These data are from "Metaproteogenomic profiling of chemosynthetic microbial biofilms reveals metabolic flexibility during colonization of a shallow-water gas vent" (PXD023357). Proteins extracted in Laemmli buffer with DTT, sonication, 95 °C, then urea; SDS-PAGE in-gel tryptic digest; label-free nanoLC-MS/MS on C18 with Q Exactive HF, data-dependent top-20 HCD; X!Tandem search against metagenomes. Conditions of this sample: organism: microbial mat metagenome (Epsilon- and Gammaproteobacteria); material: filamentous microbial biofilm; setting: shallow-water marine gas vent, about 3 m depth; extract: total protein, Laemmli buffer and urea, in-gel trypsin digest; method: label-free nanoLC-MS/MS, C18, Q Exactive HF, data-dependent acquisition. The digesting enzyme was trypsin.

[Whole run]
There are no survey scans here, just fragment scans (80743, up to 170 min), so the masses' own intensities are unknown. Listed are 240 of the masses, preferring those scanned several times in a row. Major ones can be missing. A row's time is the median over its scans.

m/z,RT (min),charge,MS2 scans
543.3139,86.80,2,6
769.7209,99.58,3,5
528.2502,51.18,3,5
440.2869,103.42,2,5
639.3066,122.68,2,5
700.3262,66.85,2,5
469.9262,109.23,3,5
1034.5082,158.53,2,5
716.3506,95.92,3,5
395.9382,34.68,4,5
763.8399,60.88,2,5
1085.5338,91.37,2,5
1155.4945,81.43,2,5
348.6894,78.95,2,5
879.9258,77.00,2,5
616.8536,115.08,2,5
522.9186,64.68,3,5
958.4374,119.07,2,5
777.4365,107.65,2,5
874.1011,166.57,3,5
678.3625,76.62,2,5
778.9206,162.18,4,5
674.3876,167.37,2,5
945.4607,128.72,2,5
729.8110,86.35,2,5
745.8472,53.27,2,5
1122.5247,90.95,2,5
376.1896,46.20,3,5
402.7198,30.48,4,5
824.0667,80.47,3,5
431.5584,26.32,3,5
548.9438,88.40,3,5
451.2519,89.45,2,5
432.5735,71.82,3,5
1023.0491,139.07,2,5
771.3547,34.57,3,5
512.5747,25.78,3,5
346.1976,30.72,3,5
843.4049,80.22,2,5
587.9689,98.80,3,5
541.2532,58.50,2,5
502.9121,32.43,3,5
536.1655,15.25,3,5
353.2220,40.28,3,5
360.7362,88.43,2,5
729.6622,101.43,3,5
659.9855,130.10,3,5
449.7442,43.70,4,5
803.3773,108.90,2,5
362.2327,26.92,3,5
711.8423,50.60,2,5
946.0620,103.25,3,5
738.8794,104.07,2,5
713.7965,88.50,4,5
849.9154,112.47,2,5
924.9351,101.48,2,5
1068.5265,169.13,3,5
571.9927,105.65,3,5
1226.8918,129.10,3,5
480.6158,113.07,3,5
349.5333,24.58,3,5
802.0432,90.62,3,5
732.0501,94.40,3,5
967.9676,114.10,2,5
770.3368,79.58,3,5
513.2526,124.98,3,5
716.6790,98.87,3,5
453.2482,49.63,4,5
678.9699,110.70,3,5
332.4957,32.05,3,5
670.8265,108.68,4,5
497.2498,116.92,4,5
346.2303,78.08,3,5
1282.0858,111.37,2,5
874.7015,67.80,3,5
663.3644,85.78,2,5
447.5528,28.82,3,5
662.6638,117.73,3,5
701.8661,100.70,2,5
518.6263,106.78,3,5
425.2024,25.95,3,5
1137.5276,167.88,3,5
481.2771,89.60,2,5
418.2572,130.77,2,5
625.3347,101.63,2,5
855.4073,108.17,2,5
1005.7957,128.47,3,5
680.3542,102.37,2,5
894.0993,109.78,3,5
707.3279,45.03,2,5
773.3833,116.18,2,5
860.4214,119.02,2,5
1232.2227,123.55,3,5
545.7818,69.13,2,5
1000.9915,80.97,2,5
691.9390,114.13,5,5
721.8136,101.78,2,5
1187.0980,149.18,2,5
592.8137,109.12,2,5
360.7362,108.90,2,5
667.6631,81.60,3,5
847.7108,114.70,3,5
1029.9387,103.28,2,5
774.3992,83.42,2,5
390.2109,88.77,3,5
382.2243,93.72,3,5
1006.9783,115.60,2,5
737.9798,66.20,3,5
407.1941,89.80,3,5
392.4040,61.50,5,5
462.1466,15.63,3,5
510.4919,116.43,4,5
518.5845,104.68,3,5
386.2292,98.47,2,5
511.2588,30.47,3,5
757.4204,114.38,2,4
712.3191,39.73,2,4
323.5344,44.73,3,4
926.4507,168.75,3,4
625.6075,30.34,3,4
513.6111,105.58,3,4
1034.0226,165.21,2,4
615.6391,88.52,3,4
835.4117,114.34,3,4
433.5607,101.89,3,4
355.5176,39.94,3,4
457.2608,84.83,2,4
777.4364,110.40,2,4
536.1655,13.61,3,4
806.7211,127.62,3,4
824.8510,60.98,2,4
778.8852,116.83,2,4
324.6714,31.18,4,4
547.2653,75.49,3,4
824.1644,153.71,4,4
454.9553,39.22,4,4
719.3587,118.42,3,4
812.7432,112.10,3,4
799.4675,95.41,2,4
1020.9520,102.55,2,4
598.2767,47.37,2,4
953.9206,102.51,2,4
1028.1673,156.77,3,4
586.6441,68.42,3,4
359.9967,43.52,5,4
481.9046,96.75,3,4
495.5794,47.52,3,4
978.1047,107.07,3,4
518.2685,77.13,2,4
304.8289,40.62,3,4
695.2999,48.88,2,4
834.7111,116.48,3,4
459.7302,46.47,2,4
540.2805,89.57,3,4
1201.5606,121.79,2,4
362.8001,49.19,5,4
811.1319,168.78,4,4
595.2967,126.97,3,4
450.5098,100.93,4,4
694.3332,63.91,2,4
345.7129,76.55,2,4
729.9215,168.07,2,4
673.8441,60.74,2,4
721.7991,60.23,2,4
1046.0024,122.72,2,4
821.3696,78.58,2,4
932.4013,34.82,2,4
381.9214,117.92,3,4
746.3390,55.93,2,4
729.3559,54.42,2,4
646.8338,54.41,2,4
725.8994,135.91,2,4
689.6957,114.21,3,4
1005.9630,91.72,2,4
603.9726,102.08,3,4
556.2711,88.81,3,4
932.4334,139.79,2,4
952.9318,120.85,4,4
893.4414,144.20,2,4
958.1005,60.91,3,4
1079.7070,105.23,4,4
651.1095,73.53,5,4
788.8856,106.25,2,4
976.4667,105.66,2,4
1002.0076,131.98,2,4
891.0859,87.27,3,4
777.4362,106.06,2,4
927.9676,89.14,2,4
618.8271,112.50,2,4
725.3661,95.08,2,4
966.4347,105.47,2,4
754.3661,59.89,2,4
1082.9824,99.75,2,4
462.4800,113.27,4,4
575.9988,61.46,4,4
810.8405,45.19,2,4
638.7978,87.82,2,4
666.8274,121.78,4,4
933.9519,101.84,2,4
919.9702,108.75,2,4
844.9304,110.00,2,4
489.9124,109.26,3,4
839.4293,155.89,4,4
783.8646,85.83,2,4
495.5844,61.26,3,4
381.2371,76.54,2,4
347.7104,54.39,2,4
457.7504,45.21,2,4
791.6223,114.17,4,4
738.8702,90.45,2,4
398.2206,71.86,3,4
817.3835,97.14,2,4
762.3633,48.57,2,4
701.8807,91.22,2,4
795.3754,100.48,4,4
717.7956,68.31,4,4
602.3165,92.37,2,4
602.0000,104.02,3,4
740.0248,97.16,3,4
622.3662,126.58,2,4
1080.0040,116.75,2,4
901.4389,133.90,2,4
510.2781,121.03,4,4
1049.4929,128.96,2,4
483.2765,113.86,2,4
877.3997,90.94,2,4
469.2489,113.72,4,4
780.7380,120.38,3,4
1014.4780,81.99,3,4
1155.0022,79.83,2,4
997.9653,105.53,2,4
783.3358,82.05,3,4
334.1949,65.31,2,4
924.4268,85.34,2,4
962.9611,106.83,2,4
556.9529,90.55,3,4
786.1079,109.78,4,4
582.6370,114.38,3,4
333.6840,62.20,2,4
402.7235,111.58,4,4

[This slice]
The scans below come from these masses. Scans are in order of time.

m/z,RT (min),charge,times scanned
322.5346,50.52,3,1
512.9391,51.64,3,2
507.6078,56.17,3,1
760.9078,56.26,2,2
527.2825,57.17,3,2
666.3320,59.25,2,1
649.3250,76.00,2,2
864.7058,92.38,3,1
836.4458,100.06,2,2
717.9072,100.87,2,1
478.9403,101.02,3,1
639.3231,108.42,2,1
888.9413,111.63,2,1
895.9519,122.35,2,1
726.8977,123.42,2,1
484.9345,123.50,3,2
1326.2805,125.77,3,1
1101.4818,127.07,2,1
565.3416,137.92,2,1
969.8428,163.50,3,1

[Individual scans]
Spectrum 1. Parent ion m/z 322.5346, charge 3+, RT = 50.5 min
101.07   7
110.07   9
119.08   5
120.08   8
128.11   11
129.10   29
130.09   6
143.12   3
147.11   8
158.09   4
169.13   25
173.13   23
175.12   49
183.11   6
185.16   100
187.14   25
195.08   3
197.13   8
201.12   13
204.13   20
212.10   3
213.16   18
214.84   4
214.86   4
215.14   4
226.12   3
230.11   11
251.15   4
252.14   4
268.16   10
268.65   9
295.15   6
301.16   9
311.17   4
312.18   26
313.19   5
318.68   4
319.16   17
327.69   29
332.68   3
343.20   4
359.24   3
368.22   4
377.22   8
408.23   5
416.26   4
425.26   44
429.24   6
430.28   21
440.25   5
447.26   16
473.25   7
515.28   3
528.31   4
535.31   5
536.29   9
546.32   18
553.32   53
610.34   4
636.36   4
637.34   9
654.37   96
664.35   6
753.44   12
Fragment annotation:
mz,ion
101.07,immonium Q
110.07,immonium H
158.09,y(1)-NH3
173.13,VT-CO internal
175.12,y(1)
183.11,VT-H2O internal
185.16,a(2)
201.12,VT internal
212.10,TQ-H2O internal
213.16,b(2)
230.11,TQ internal
251.15,LH internal
268.65,y(4)-NH3 2+
295.15,y(2)-NH3
312.18,y(2)
318.68,y(5)-H2O 2+
327.69,y(5) 2+
343.20,TQL internal
368.22,y(6)-H2O 2+
377.22,y(6) 2+
408.23,y(3)-NH3
425.26,y(3)
535.31,y(4)-H2O
536.29,y(4)-NH3
553.32,y(4)
636.36,y(5)-H2O
637.34,y(5)-NH3
654.37,y(5)
753.44,y(6)
Rank 1: VIVTQLHR
Confidence: firm, 99%

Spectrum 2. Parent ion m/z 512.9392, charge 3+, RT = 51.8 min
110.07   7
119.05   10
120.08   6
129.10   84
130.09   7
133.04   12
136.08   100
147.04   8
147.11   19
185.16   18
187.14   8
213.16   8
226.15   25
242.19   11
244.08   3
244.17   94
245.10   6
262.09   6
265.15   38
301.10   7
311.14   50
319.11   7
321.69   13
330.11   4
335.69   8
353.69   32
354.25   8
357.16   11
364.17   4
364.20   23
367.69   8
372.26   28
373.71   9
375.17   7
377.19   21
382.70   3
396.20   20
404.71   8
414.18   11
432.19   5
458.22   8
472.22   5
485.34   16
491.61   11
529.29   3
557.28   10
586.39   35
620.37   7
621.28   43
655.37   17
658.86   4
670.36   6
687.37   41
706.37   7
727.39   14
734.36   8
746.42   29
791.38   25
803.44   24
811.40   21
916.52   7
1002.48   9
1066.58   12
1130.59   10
Fragment annotation:
mz,ion
129.10,y(1)-H2O
130.09,y(1)-NH3
133.04,immonium C(cam)
136.08,immonium Y
147.11,y(1)
226.15,y(2)-H2O
242.19,IK internal
244.08,C[Carbamidomethyl]T-H2O internal
244.17,y(2)
245.10,PM[Oxidation] internal
262.09,C[Carbamidomethyl]T internal
301.10,GC[Carbamidomethyl]T-H2O internal
311.14,b(5) 2+
319.11,GC[Carbamidomethyl]T internal
354.25,y(3)-H2O
357.16,C[Carbamidomethyl]TI-H2O internal
367.69,b(6) 2+
372.26,y(3)
373.71,y(6) 2+
375.17,C[Carbamidomethyl]TI internal
377.19,b(3)
396.20,b(7) 2+
432.19,LGC[Carbamidomethyl]T internal
458.22,GRPM[Oxidation] internal
485.34,y(4)
491.61,prec-CH4SO 3+
557.28,b(5)-CH4SO
586.39,y(5)
621.28,b(5)
655.37,y(12)-CH4SO 2+
658.86,y(11) 2+
670.36,b(6)-CH4SO
687.37,y(12) 2+
706.37,a(6)
727.39,b(7)-CH4SO
734.36,b(6)
746.42,y(6)
791.38,b(7)
803.44,y(7)
916.52,y(8)
Rank 1: YGRPM[Oxidation]LGC[Carbamidomethyl]TIKPK
Confidence: firm, 99%

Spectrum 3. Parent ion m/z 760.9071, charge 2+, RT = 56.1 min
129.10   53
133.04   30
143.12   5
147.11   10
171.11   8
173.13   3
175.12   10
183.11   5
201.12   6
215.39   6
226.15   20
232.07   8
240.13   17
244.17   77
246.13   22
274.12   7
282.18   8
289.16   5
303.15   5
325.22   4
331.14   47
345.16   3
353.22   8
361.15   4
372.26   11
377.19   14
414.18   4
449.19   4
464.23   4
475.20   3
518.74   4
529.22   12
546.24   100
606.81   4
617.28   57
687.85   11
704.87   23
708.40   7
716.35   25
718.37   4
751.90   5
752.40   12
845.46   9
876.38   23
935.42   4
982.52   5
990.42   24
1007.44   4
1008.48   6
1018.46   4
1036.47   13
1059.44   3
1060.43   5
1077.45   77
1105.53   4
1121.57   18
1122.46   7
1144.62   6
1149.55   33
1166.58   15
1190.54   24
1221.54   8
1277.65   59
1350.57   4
Against scan 2, the neutral mass is about 16.00 Da lighter. The peaks in common include that scan's b(3), y(1), y(2) and y(3). Shifted by that mass: scan 2's b(6) to 718.37.
Fragment annotation:
mz,ion
129.10,y(1)-H2O
133.04,immonium C(cam)
147.11,y(1)
226.15,y(2)-H2O
244.17,y(2)
331.14,LGC[Carbamidomethyl] internal
372.26,y(3)
377.19,b(3)
518.74,b(9) 2+
687.85,b(12) 2+
718.37,b(6)
751.90,prec-H2O 2+
752.40,prec-NH3 2+
935.42,b(8)
1008.48,a(9)
1018.46,b(9)-H2O
1036.47,b(9)
1121.57,a(10)
1144.62,y(10)
1149.55,b(10)
1277.65,b(11)
Rank 1: YGRPMLGC[Carbamidomethyl]TIKPK
Confidence: firm, 99%

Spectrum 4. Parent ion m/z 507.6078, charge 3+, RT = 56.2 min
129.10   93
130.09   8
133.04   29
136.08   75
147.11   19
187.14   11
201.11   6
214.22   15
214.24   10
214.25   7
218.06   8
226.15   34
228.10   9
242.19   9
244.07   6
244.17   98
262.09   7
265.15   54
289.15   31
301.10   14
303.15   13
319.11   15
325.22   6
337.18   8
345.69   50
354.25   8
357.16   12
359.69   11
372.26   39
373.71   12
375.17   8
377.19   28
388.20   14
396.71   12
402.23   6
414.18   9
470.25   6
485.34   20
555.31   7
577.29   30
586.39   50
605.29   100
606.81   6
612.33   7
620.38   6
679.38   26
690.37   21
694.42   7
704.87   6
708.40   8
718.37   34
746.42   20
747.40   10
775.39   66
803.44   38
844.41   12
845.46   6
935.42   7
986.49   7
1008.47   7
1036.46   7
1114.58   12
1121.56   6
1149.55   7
The same neutral mass as scan 3, in a different charge state and at about the same time. Shared peaks include that scan's b(3), b(6), b(8), b(9), b(10), y(1), y(2) and y(3).
Fragment annotation:
mz,ion
129.10,y(1)-H2O
130.09,y(1)-NH3
133.04,immonium C(cam)
136.08,immonium Y
147.11,y(1)
218.06,GC[Carbamidomethyl] internal
226.15,y(2)-H2O
242.19,IK internal
244.07,C[Carbamidomethyl]T-H2O internal
244.17,y(2)
262.09,C[Carbamidomethyl]T internal
301.10,GC[Carbamidomethyl]T-H2O internal
303.15,b(5) 2+
319.11,GC[Carbamidomethyl]T internal
354.25,y(3)-H2O
357.16,C[Carbamidomethyl]TI-H2O internal
359.69,b(6) 2+
372.26,y(3)
373.71,y(6) 2+
375.17,C[Carbamidomethyl]TI internal
377.19,b(3)
388.20,b(7) 2+
402.23,y(7) 2+
485.34,y(4)
577.29,a(5)
586.39,y(5)
605.29,b(5)
679.38,y(12) 2+
690.37,a(6)
718.37,b(6)
746.42,y(6)
775.39,b(7)
803.44,y(7)
935.42,b(8)
1008.47,a(9)
1036.46,b(9)
1121.56,a(10)
1149.55,b(10)
Rank 1: YGRPMLGC[Carbamidomethyl]TIKPK
Confidence: firm, 99%

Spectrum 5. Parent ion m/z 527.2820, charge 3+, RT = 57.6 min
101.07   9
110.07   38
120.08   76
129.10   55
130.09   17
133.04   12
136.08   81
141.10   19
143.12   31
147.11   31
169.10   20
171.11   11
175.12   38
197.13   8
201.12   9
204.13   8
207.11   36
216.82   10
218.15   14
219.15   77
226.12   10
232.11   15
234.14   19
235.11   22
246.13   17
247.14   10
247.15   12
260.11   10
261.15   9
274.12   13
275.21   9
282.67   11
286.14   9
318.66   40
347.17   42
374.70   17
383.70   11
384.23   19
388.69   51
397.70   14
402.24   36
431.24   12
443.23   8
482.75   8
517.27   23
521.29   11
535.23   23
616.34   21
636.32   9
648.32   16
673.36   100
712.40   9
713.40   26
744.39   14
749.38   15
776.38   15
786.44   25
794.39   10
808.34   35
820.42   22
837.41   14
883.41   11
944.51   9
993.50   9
Fragment annotation:
mz,ion
110.07,immonium H
175.12,y(1)
261.15,b(4) 2+
318.66,b(5) 2+
347.17,b(6) 2+
384.23,b(3)
388.69,b(7)-H2O 2+
397.70,b(7) 2+
402.24,y(3)
482.75,b(9) 2+
517.27,y(4)
521.29,b(4)
616.34,y(5)
636.32,b(5)
673.36,y(6)
776.38,b(7)-H2O
786.44,y(7)
794.39,b(7)
944.51,y(9)
Rank 1: RINHDGTIGVDLNR
Confidence: firm, 99%

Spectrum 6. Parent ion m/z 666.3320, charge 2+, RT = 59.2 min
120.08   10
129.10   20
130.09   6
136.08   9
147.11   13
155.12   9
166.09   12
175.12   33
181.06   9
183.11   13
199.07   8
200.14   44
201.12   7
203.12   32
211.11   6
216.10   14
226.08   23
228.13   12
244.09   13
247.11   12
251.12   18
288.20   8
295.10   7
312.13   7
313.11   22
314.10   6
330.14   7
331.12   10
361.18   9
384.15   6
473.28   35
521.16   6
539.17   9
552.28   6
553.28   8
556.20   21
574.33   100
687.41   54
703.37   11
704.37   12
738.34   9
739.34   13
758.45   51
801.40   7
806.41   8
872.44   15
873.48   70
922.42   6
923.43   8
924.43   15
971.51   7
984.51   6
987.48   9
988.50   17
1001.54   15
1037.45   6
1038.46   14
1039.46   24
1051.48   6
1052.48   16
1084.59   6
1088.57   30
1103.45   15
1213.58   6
Fragment annotation:
mz,ion
175.12,y(1)
216.10,a(2)
226.08,b(2)-H2O
244.09,b(2)
288.20,y(2)
312.13,NSQ-H2O internal
313.11,b(3)-H2O
314.10,b(3)-NH3
330.14,NSQ internal
331.12,b(3)
473.28,y(4)
556.20,b(5)-H2O
574.33,y(5)
687.41,y(6)
758.45,y(7)
873.48,y(8)
984.51,y(9)-NH3
1001.54,y(9)
1088.57,y(10)
Rank 1: ENSQDAITGQLR
Confidence: firm, 99%

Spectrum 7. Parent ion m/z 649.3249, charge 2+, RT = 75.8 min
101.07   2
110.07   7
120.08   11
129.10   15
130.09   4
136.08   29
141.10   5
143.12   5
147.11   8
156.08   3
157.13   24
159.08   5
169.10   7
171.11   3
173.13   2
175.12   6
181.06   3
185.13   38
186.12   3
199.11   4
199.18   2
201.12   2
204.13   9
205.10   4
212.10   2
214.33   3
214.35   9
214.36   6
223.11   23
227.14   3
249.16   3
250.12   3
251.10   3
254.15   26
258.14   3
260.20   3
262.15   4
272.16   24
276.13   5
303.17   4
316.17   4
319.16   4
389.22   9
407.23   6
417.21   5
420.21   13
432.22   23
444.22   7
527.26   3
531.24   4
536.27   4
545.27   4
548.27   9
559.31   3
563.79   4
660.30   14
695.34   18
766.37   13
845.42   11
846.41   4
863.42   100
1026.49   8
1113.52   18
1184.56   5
Fragment annotation:
mz,ion
101.07,immonium Q
120.08,immonium F
129.10,y(1)-H2O
130.09,y(1)-NH3
136.08,immonium Y
141.10,PA-CO internal
147.11,y(1)
157.13,a(2)
159.08,AS internal
169.10,PA internal
185.13,b(2)
186.12,y(2)-H2O
204.13,y(2)
223.11,SY-CO internal
251.10,SY internal
254.15,b(3)-H2O
272.16,b(3)
276.13,FQ internal
316.17,PAF internal
319.16,y(3)
417.21,b(4)-H2O
420.21,y(4)
432.22,y(8) 2+
444.22,PAFQ internal
531.24,y(5)-NH3
545.27,PAFQT internal
548.27,y(5)
660.30,PAFQTD internal
695.34,y(6)
766.37,y(7)
845.42,y(8)-H2O
863.42,y(8)
1026.49,y(9)
1113.52,y(10)
1184.56,y(11)
Rank 1: LASYPAFQTDGK
Confidence: firm, 99%

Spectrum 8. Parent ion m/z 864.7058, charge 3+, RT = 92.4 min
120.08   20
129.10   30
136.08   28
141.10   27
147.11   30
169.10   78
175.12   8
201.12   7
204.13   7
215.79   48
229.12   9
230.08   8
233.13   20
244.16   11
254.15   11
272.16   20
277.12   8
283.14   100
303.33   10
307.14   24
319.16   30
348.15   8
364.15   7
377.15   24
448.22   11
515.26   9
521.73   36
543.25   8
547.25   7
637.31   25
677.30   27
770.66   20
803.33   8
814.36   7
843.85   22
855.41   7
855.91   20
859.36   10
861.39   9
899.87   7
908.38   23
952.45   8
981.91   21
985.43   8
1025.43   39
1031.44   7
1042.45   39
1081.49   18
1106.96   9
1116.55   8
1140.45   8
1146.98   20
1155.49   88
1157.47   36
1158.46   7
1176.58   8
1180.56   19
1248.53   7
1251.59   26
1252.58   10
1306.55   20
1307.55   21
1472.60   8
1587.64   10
Fragment annotation:
mz,ion
120.08,immonium F
129.10,y(1)-H2O
136.08,immonium Y
141.10,a(2)
147.11,y(1)
169.10,b(2)
201.12,SI internal
229.12,EV internal
230.08,DGG internal
277.12,FE internal
283.14,b(3)
307.14,y(2)
348.15,PYS internal
364.15,SFE internal
515.26,a(5)
521.73,y(10) 2+
543.25,b(5)
677.30,y(6)
770.66,y(21) 3+
814.36,y(7)
843.85,y(16) 2+
899.87,y(17)-NH3 2+
908.38,y(17) 2+
981.91,y(18) 2+
985.43,y(9)
1025.43,y(19) 2+
1042.45,y(10)
1106.96,y(20) 2+
1140.45,y(11)-NH3
1146.98,y(21)-NH3 2+
1155.49,y(21) 2+
1157.47,y(11)
1472.60,y(14)
1587.64,y(15)
Rank 1: PANPYSFEVDDSIDGGNHGNAQC[Carbamidomethyl]K
Confidence: firm, 99%

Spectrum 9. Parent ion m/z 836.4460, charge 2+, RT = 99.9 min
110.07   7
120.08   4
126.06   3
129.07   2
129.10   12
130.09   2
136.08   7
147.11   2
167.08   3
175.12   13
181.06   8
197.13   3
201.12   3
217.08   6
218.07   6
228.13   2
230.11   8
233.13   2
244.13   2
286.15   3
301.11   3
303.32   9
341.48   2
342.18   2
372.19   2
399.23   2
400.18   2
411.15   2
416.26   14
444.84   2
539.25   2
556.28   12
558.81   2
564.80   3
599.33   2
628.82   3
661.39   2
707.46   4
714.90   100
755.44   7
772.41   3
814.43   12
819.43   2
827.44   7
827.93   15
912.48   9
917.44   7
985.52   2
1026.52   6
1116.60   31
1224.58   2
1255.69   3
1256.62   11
Fragment annotation:
mz,ion
129.07,b(2)
136.08,immonium Y
175.12,y(1)
286.15,y(3)-NH3
301.11,b(4)
372.19,a(5)
399.23,y(4)-NH3
400.18,b(5)
416.26,y(4)
539.25,b(6)-NH3
556.28,b(6)
558.81,y(10) 2+
628.82,b(12) 2+
714.90,y(13) 2+
755.44,y(7)
772.41,y(14) 2+
827.44,prec-H2O 2+
827.93,prec-NH3 2+
917.44,b(9)
1116.60,y(10)
1255.69,y(11)-NH3
1256.62,b(12)
Rank 1: AGDGVRPYTPLELAGR
Confidence: firm, 99%

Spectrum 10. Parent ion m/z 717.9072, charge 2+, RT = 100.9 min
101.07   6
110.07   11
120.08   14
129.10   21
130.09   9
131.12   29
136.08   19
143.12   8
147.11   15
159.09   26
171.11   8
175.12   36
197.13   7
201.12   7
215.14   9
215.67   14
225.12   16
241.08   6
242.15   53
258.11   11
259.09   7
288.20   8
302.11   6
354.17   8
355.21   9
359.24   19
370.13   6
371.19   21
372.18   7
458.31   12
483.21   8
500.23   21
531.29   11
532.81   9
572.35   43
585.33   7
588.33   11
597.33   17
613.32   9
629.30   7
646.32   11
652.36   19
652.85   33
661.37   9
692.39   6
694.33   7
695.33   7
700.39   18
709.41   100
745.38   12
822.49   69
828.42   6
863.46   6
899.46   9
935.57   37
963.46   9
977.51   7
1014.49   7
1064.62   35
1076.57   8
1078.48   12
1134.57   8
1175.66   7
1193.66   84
Fragment annotation:
mz,ion
101.07,immonium Q
110.07,immonium H
143.12,VA-CO internal
171.11,VA internal
175.12,y(1)
225.12,b(2)-NH3
241.08,Q[Deamidated]E-H2O internal
242.15,b(2)
258.11,QQ[Deamidated] internal
259.09,Q[Deamidated]E internal
288.20,y(2)
354.17,b(3)-NH3
355.21,y(6) 2+
359.24,y(3)
371.19,b(3)
372.18,Q[Deamidated]EL internal
458.31,y(4)
483.21,b(4)-NH3
500.23,b(4)
532.81,y(9) 2+
572.35,y(5)
585.33,a(5)
588.33,y(10)-H2O 2+
597.33,y(10) 2+
613.32,b(5)
652.36,y(11)-H2O 2+
652.85,y(11)-NH3 2+
661.37,y(11) 2+
692.39,y(6)-NH3
709.41,y(6)
822.49,y(7)
863.46,b(7)
935.57,y(8)
977.51,b(8)
1064.62,y(9)
1076.57,b(9)
1175.66,y(10)-H2O
1193.66,y(10)
Rank 1: LQQ[Deamidated]ELLHNVALR
Confidence: firm, 99%

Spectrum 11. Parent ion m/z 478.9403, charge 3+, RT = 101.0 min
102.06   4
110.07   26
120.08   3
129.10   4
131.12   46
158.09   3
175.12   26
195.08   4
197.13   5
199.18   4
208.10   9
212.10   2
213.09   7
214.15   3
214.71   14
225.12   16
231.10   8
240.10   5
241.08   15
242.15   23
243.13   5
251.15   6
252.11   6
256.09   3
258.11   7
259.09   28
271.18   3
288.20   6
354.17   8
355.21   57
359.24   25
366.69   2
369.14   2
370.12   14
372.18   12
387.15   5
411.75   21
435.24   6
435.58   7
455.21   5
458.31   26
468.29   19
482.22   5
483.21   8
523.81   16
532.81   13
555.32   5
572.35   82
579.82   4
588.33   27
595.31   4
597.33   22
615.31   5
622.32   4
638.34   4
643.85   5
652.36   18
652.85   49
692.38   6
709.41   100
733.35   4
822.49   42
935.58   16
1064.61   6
The same neutral mass as scan 10, in a different charge state and at about the same time. Recurring here: that scan's y(5), y(6), y(6) 2+, y(7), y(8), y(9), y(9) 2+ and y(10) 2+.
Fragment annotation:
mz,ion
102.06,immonium E
110.07,immonium H
158.09,y(1)-NH3
175.12,y(1)
214.15,a(2)
225.12,b(2)-NH3
231.10,Q[Deamidated]E-CO internal
241.08,Q[Deamidated]E-H2O internal
242.15,b(2)
243.13,EL internal
251.15,LH internal
252.11,HN internal
258.11,QQ[Deamidated] internal
259.09,Q[Deamidated]E internal
271.18,y(2)-NH3
288.20,y(2)
354.17,b(3)-NH3
355.21,y(6) 2+
359.24,y(3)
369.14,QQ[Deamidated]E-H2O internal
372.18,Q[Deamidated]EL internal
387.15,QQ[Deamidated]E internal
411.75,y(7) 2+
458.31,y(4)
468.29,y(8) 2+
482.22,b(4)-H2O
483.21,b(4)-NH3
523.81,y(9)-H2O 2+
532.81,y(9) 2+
555.32,y(5)-NH3
572.35,y(5)
588.33,y(10)-H2O 2+
595.31,b(5)-H2O
597.33,y(10) 2+
652.36,y(11)-H2O 2+
652.85,y(11)-NH3 2+
692.38,y(6)-NH3
709.41,y(6)
822.49,y(7)
935.58,y(8)
1064.61,y(9)
Rank 1: LQQ[Deamidated]ELLHNVALR
Confidence: firm, 98%

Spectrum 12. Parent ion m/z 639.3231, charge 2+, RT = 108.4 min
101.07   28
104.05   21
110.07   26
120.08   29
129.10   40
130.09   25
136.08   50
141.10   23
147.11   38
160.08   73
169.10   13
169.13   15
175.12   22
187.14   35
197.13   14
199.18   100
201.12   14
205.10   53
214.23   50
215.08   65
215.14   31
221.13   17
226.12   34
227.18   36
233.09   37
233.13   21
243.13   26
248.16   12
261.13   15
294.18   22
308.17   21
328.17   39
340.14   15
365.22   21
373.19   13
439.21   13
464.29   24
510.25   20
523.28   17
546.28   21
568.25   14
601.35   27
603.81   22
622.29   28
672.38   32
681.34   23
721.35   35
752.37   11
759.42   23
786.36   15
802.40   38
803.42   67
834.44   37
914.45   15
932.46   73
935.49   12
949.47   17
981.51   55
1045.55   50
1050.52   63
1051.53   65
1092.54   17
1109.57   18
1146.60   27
Fragment annotation: none made
Rank 1: unidentified

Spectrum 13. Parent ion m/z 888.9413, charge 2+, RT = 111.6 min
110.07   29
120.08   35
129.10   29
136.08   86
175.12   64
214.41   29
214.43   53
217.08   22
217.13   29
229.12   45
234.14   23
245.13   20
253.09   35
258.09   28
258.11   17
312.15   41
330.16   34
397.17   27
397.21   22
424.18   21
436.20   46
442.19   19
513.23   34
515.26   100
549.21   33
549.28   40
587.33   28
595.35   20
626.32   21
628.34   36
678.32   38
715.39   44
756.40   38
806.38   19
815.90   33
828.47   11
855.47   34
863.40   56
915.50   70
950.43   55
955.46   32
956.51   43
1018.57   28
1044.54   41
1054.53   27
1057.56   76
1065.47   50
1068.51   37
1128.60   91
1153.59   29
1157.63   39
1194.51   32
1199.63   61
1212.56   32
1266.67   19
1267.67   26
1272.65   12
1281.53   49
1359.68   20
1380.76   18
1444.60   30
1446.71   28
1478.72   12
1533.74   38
Fragment annotation:
mz,ion
136.08,immonium Y
175.12,y(1)
397.17,b(4)-H2O
515.26,y(5)
628.34,y(6)
756.40,y(7)
815.90,y(16)-NH3 2+
855.47,y(8)
956.51,y(9)
1057.56,y(10)
1128.60,y(11)
1199.63,y(12)
1359.68,b(13)
Rank 1: EGLDYAATTVQLPGGER
Confidence: firm, 99%

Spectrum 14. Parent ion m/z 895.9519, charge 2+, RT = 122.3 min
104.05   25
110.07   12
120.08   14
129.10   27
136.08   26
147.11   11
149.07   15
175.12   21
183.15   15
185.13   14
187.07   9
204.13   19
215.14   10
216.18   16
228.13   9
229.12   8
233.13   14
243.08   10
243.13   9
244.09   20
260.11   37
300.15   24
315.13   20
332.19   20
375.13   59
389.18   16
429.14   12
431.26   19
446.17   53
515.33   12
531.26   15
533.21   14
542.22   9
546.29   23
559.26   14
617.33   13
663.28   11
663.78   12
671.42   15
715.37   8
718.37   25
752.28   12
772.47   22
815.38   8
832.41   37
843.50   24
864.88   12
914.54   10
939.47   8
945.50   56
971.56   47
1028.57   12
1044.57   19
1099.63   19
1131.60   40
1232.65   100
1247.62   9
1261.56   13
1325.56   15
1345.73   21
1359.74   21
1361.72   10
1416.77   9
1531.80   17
Fragment annotation:
mz,ion
104.05,immonium M
129.10,y(1)-H2O
147.11,y(1)
185.13,AI internal
187.07,DA internal
204.13,y(2)
215.14,IT internal
228.13,IN internal
243.08,b(2)-NH3
244.09,QD internal
260.11,b(2)
300.15,DAI internal
315.13,QDA internal
332.19,y(3)
375.13,b(3)
429.14,b(4)-NH3
431.26,y(4)
446.17,b(4)
531.26,a(5)
546.29,y(5)
559.26,b(5)
617.33,y(6)
718.37,y(7)
815.38,y(8)-NH3
832.41,y(8)
945.50,y(9)
1044.57,y(10)
1131.60,y(11)
1232.65,y(12)
1345.73,y(13)
1416.77,y(14)
1531.80,y(15)
Rank 1: MQDAITSVINTADVQGK
Confidence: firm, 99%

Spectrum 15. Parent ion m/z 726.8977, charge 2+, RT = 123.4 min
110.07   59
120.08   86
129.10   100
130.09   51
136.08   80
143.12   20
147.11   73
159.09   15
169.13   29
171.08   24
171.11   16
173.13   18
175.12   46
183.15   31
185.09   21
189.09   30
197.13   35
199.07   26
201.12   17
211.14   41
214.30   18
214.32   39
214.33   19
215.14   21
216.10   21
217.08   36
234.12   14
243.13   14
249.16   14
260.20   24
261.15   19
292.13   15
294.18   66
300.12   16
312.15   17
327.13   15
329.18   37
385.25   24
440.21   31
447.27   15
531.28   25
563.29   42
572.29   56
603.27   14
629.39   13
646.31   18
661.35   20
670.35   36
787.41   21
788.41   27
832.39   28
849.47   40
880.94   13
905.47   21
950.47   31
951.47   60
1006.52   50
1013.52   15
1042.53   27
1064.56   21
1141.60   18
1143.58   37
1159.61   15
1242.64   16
Fragment annotation:
mz,ion
110.07,immonium H
120.08,immonium F
129.10,y(1)-H2O
130.09,y(1)-NH3
136.08,immonium Y
147.11,y(1)
169.13,PV-CO internal
173.13,TV-CO internal
183.15,a(2)
197.13,PV internal
201.12,TV internal
211.14,b(2)
294.18,y(2)
447.27,b(4)
563.29,y(9)-H2O 2+
572.29,y(9) 2+
661.35,y(11)-H2O 2+
670.35,y(11) 2+
905.47,y(7)
1006.52,y(8)
1042.53,b(9)-H2O
1141.60,b(10)-H2O
1143.58,y(9)
1159.61,b(10)
1242.64,y(10)
Rank 1: LPVHTTYFTVFK
Confidence: firm, 99%

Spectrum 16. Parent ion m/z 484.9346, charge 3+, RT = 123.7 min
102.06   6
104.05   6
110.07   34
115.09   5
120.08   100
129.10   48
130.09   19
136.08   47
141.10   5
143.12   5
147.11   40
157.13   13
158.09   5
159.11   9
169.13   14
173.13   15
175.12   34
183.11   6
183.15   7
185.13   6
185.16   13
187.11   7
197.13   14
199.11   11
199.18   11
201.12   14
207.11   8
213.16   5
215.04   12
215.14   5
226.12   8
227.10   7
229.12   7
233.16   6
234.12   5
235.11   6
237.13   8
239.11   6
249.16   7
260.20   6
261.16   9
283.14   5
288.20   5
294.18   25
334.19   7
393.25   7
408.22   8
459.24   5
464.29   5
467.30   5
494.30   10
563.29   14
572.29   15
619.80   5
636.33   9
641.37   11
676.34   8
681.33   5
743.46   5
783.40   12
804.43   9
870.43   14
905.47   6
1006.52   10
The same neutral mass as scan 15, in a different charge state and at about the same time. Recurring here: that scan's y(1), y(2), y(7), y(8) and y(9) 2+.
Fragment annotation:
mz,ion
110.07,immonium H
120.08,immonium F
129.10,y(1)-H2O
130.09,y(1)-NH3
136.08,immonium Y
147.11,y(1)
173.13,TV-CO internal
183.11,TV-H2O internal
183.15,a(2)
197.13,y(3) 2+
201.12,TV internal
237.13,VH internal
239.11,HT internal
294.18,y(2)
334.19,PVH internal
393.25,y(3)
494.30,y(4)
563.29,y(9)-H2O 2+
572.29,y(9) 2+
641.37,y(5)
804.43,y(6)
905.47,y(7)
1006.52,y(8)
Rank 1: LPVHTTYFTVFK
Confidence: firm, 99%

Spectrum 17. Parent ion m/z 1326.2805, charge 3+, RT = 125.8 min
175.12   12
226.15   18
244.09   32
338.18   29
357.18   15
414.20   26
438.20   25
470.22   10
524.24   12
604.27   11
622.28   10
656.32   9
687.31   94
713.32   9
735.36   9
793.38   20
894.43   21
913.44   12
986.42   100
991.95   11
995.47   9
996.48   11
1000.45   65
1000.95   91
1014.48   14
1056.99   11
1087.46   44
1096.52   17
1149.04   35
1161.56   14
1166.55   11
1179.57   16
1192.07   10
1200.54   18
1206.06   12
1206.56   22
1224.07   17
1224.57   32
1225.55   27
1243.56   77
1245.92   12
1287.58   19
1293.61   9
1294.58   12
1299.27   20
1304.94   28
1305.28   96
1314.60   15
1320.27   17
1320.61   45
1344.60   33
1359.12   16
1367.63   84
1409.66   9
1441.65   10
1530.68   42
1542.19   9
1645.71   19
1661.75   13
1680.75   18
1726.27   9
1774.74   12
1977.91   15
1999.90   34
Fragment annotation:
mz,ion
175.12,y(1)
226.15,PK internal
244.09,b(2)
338.18,y(2)
357.18,b(3)
414.20,b(4)
438.20,PPEN internal
470.22,PKED internal
524.24,y(4)
622.28,b(11) 2+
687.31,y(5)
713.32,PKEDWG internal
793.38,b(7)
894.43,b(8)
986.42,y(8)
991.95,y(17)-NH3 2+
995.47,b(9)
996.48,b(9) isotope
1000.45,y(17) 2+
1000.95,y(17) 2+ isotope
1056.99,y(18) 2+
1087.46,y(9)
1096.52,b(10)
1149.04,y(20) 2+
1166.55,b(21) 2+
1179.57,b(11)-CH4SO
1200.54,y(10)
1206.06,y(21) 2+
1206.56,y(21) 2+ isotope
1224.07,b(22) 2+
1224.57,b(22) 2+ isotope
1225.55,b(11)-H2O
1243.56,b(11)
1287.58,y(11)
1304.94,prec-CH4SO 3+
1305.28,prec-CH4SO 3+ isotope
1320.27,prec-H2O 3+
1320.61,prec-NH3 3+
1344.60,y(12)
1359.12,y(24)-NH3 2+
1367.63,y(24) 2+
1530.68,y(13)
1542.19,y(27) 2+
1645.71,y(14)
1680.75,b(15)
1774.74,y(15)
1977.91,b(18)
1999.90,y(17)
Rank 1: NELGIEHTTTM[Oxidation]PPENPSLPKEDWGSLTPSDYGEYR
Confidence: firm, 99%

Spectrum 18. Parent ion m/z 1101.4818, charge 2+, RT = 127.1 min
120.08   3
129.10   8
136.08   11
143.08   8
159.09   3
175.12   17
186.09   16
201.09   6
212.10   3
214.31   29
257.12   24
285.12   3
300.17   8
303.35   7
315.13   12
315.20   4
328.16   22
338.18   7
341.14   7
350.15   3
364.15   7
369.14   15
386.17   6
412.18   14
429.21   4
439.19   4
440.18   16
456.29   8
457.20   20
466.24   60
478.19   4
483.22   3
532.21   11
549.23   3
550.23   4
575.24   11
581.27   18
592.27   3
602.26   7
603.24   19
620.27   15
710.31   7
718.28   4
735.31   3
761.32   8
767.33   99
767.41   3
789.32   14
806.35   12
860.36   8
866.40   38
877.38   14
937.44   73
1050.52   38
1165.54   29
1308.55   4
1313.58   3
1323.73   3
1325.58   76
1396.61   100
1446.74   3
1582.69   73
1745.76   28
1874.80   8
Fragment annotation:
mz,ion
136.08,immonium Y
143.08,b(2)
159.09,immonium W
175.12,y(1)
186.09,AN internal
201.09,AE internal
257.12,b(3)
300.17,a(4)
315.13,NAE internal
328.16,b(4)
338.18,y(2)
350.15,YW internal
364.15,AEY internal
386.17,ANAE internal
429.21,a(5)
439.19,b(5)-H2O
440.18,b(5)-NH3
457.20,b(5)
466.24,y(3)
478.19,NAEY internal
550.23,AEYW internal
592.27,a(6)
602.26,b(6)-H2O
603.24,b(6)-NH3
620.27,b(6)
767.33,y(6)
789.32,b(7)-NH3
806.35,b(7)
860.36,b(8)-NH3
877.38,b(8)
1308.55,y(12)-NH3
1325.58,y(12)
1396.61,y(13)
1582.69,y(14)
1745.76,y(15)
1874.80,y(16)
Rank 1: AANAEYWACDIAVGEDGQYR
Confidence: fair, 75%
Lower-ranked matches: AANAEYWACDIAVGEGDQYR (speculative, 15%); AANAEYWACDIAGVEDGQYR (speculative, 10%)
The order of two neighbouring residues is in doubt.

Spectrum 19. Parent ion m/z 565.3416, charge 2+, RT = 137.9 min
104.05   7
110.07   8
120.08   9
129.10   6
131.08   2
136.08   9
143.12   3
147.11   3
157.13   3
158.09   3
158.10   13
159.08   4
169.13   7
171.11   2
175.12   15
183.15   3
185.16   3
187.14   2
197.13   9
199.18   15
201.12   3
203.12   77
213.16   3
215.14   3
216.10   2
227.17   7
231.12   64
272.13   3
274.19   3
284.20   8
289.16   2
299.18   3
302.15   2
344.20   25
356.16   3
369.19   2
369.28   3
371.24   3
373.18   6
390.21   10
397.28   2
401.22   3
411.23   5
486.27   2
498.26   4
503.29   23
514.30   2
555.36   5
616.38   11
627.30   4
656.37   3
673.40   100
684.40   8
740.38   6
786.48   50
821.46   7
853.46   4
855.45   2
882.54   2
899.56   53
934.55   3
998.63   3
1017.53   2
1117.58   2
Fragment annotation:
mz,ion
104.05,immonium M
143.12,LG-CO internal
158.09,y(1)-NH3
171.11,LG internal
175.12,y(1)
185.16,VL-CO internal
187.14,IT-CO internal
197.13,IT-H2O internal
199.18,LL-CO internal
203.12,a(2)
213.16,VL internal
215.14,IT internal
216.10,TN internal
227.17,LL internal
231.12,b(2)
272.13,y(2)-NH3
284.20,LLG internal
289.16,y(2)
344.20,b(3)
373.18,y(3)-NH3
390.21,y(3)
397.28,LLGI internal
486.27,y(4)-NH3
503.29,y(4)
514.30,b(5)
616.38,y(5)
656.37,y(6)-NH3
673.40,y(6)
786.48,y(7)
882.54,y(8)-NH3
899.56,y(8)
998.63,y(9)
Rank 1: MVLLGIITNR
Confidence: firm, 99%

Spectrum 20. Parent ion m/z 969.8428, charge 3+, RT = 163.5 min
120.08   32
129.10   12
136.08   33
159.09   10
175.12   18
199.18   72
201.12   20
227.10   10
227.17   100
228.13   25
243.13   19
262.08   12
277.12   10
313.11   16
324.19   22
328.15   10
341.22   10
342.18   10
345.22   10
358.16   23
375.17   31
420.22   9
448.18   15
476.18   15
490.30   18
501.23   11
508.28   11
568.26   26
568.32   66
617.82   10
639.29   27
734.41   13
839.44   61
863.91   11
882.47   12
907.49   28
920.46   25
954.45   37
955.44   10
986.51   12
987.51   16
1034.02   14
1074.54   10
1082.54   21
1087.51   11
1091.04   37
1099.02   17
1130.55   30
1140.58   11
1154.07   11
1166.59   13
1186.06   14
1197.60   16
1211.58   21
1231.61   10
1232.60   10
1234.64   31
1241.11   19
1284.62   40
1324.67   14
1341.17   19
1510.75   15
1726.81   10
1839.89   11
Fragment annotation:
mz,ion
136.08,immonium Y
159.09,immonium W
175.12,y(1)
199.18,a(2)
201.12,IS internal
227.17,b(2)
228.13,NI internal
243.13,IE internal
341.22,NIL internal
342.18,NNI internal
490.30,y(4)
863.91,y(14) 2+
920.46,y(15) 2+
954.45,y(8)
1034.02,y(17) 2+
1082.54,y(9)
1091.04,y(18) 2+
1140.58,y(19) 2+
1197.60,y(20) 2+
1211.58,y(10)
1232.60,y(21)-NH3 2+
1241.11,y(21) 2+
1284.62,y(22) 2+
1324.67,y(11)
1341.17,y(23) 2+
1510.75,y(12)
1726.81,y(14)
1839.89,y(15)
Rank 1: ILISSNVNNILTDWIEKGEYDLTTR
Confidence: firm, 99%

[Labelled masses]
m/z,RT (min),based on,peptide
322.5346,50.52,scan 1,VIVTQLHR
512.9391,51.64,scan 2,YGRPM[Oxidation]LGC[Carbamidomethyl]TIKPK
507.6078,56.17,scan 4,YGRPMLGC[Carbamidomethyl]TIKPK
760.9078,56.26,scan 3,YGRPMLGC[Carbamidomethyl]TIKPK
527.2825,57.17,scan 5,RINHDGTIGVDLNR
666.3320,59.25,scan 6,ENSQDAITGQLR
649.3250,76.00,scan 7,LASYPAFQTDGK
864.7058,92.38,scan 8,PANPYSFEVDDSIDGGNHGNAQC[Carbamidomethyl]K
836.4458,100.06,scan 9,AGDGVRPYTPLELAGR
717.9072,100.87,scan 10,LQQ[Deamidated]ELLHNVALR
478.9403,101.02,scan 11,LQQ[Deamidated]ELLHNVALR
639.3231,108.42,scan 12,no label
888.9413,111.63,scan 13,EGLDYAATTVQLPGGER
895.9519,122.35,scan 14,MQDAITSVINTADVQGK
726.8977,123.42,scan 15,LPVHTTYFTVFK
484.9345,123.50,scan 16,LPVHTTYFTVFK
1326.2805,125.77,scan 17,NELGIEHTTTM[Oxidation]PPENPSLPKEDWGSLTPSDYGEYR
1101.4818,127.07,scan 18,AANAEYWACDIAVGEDGQYR (uncertain)
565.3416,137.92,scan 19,MVLLGIITNR
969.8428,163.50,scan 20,ILISSNVNNILTDWIEKGEYDLTTR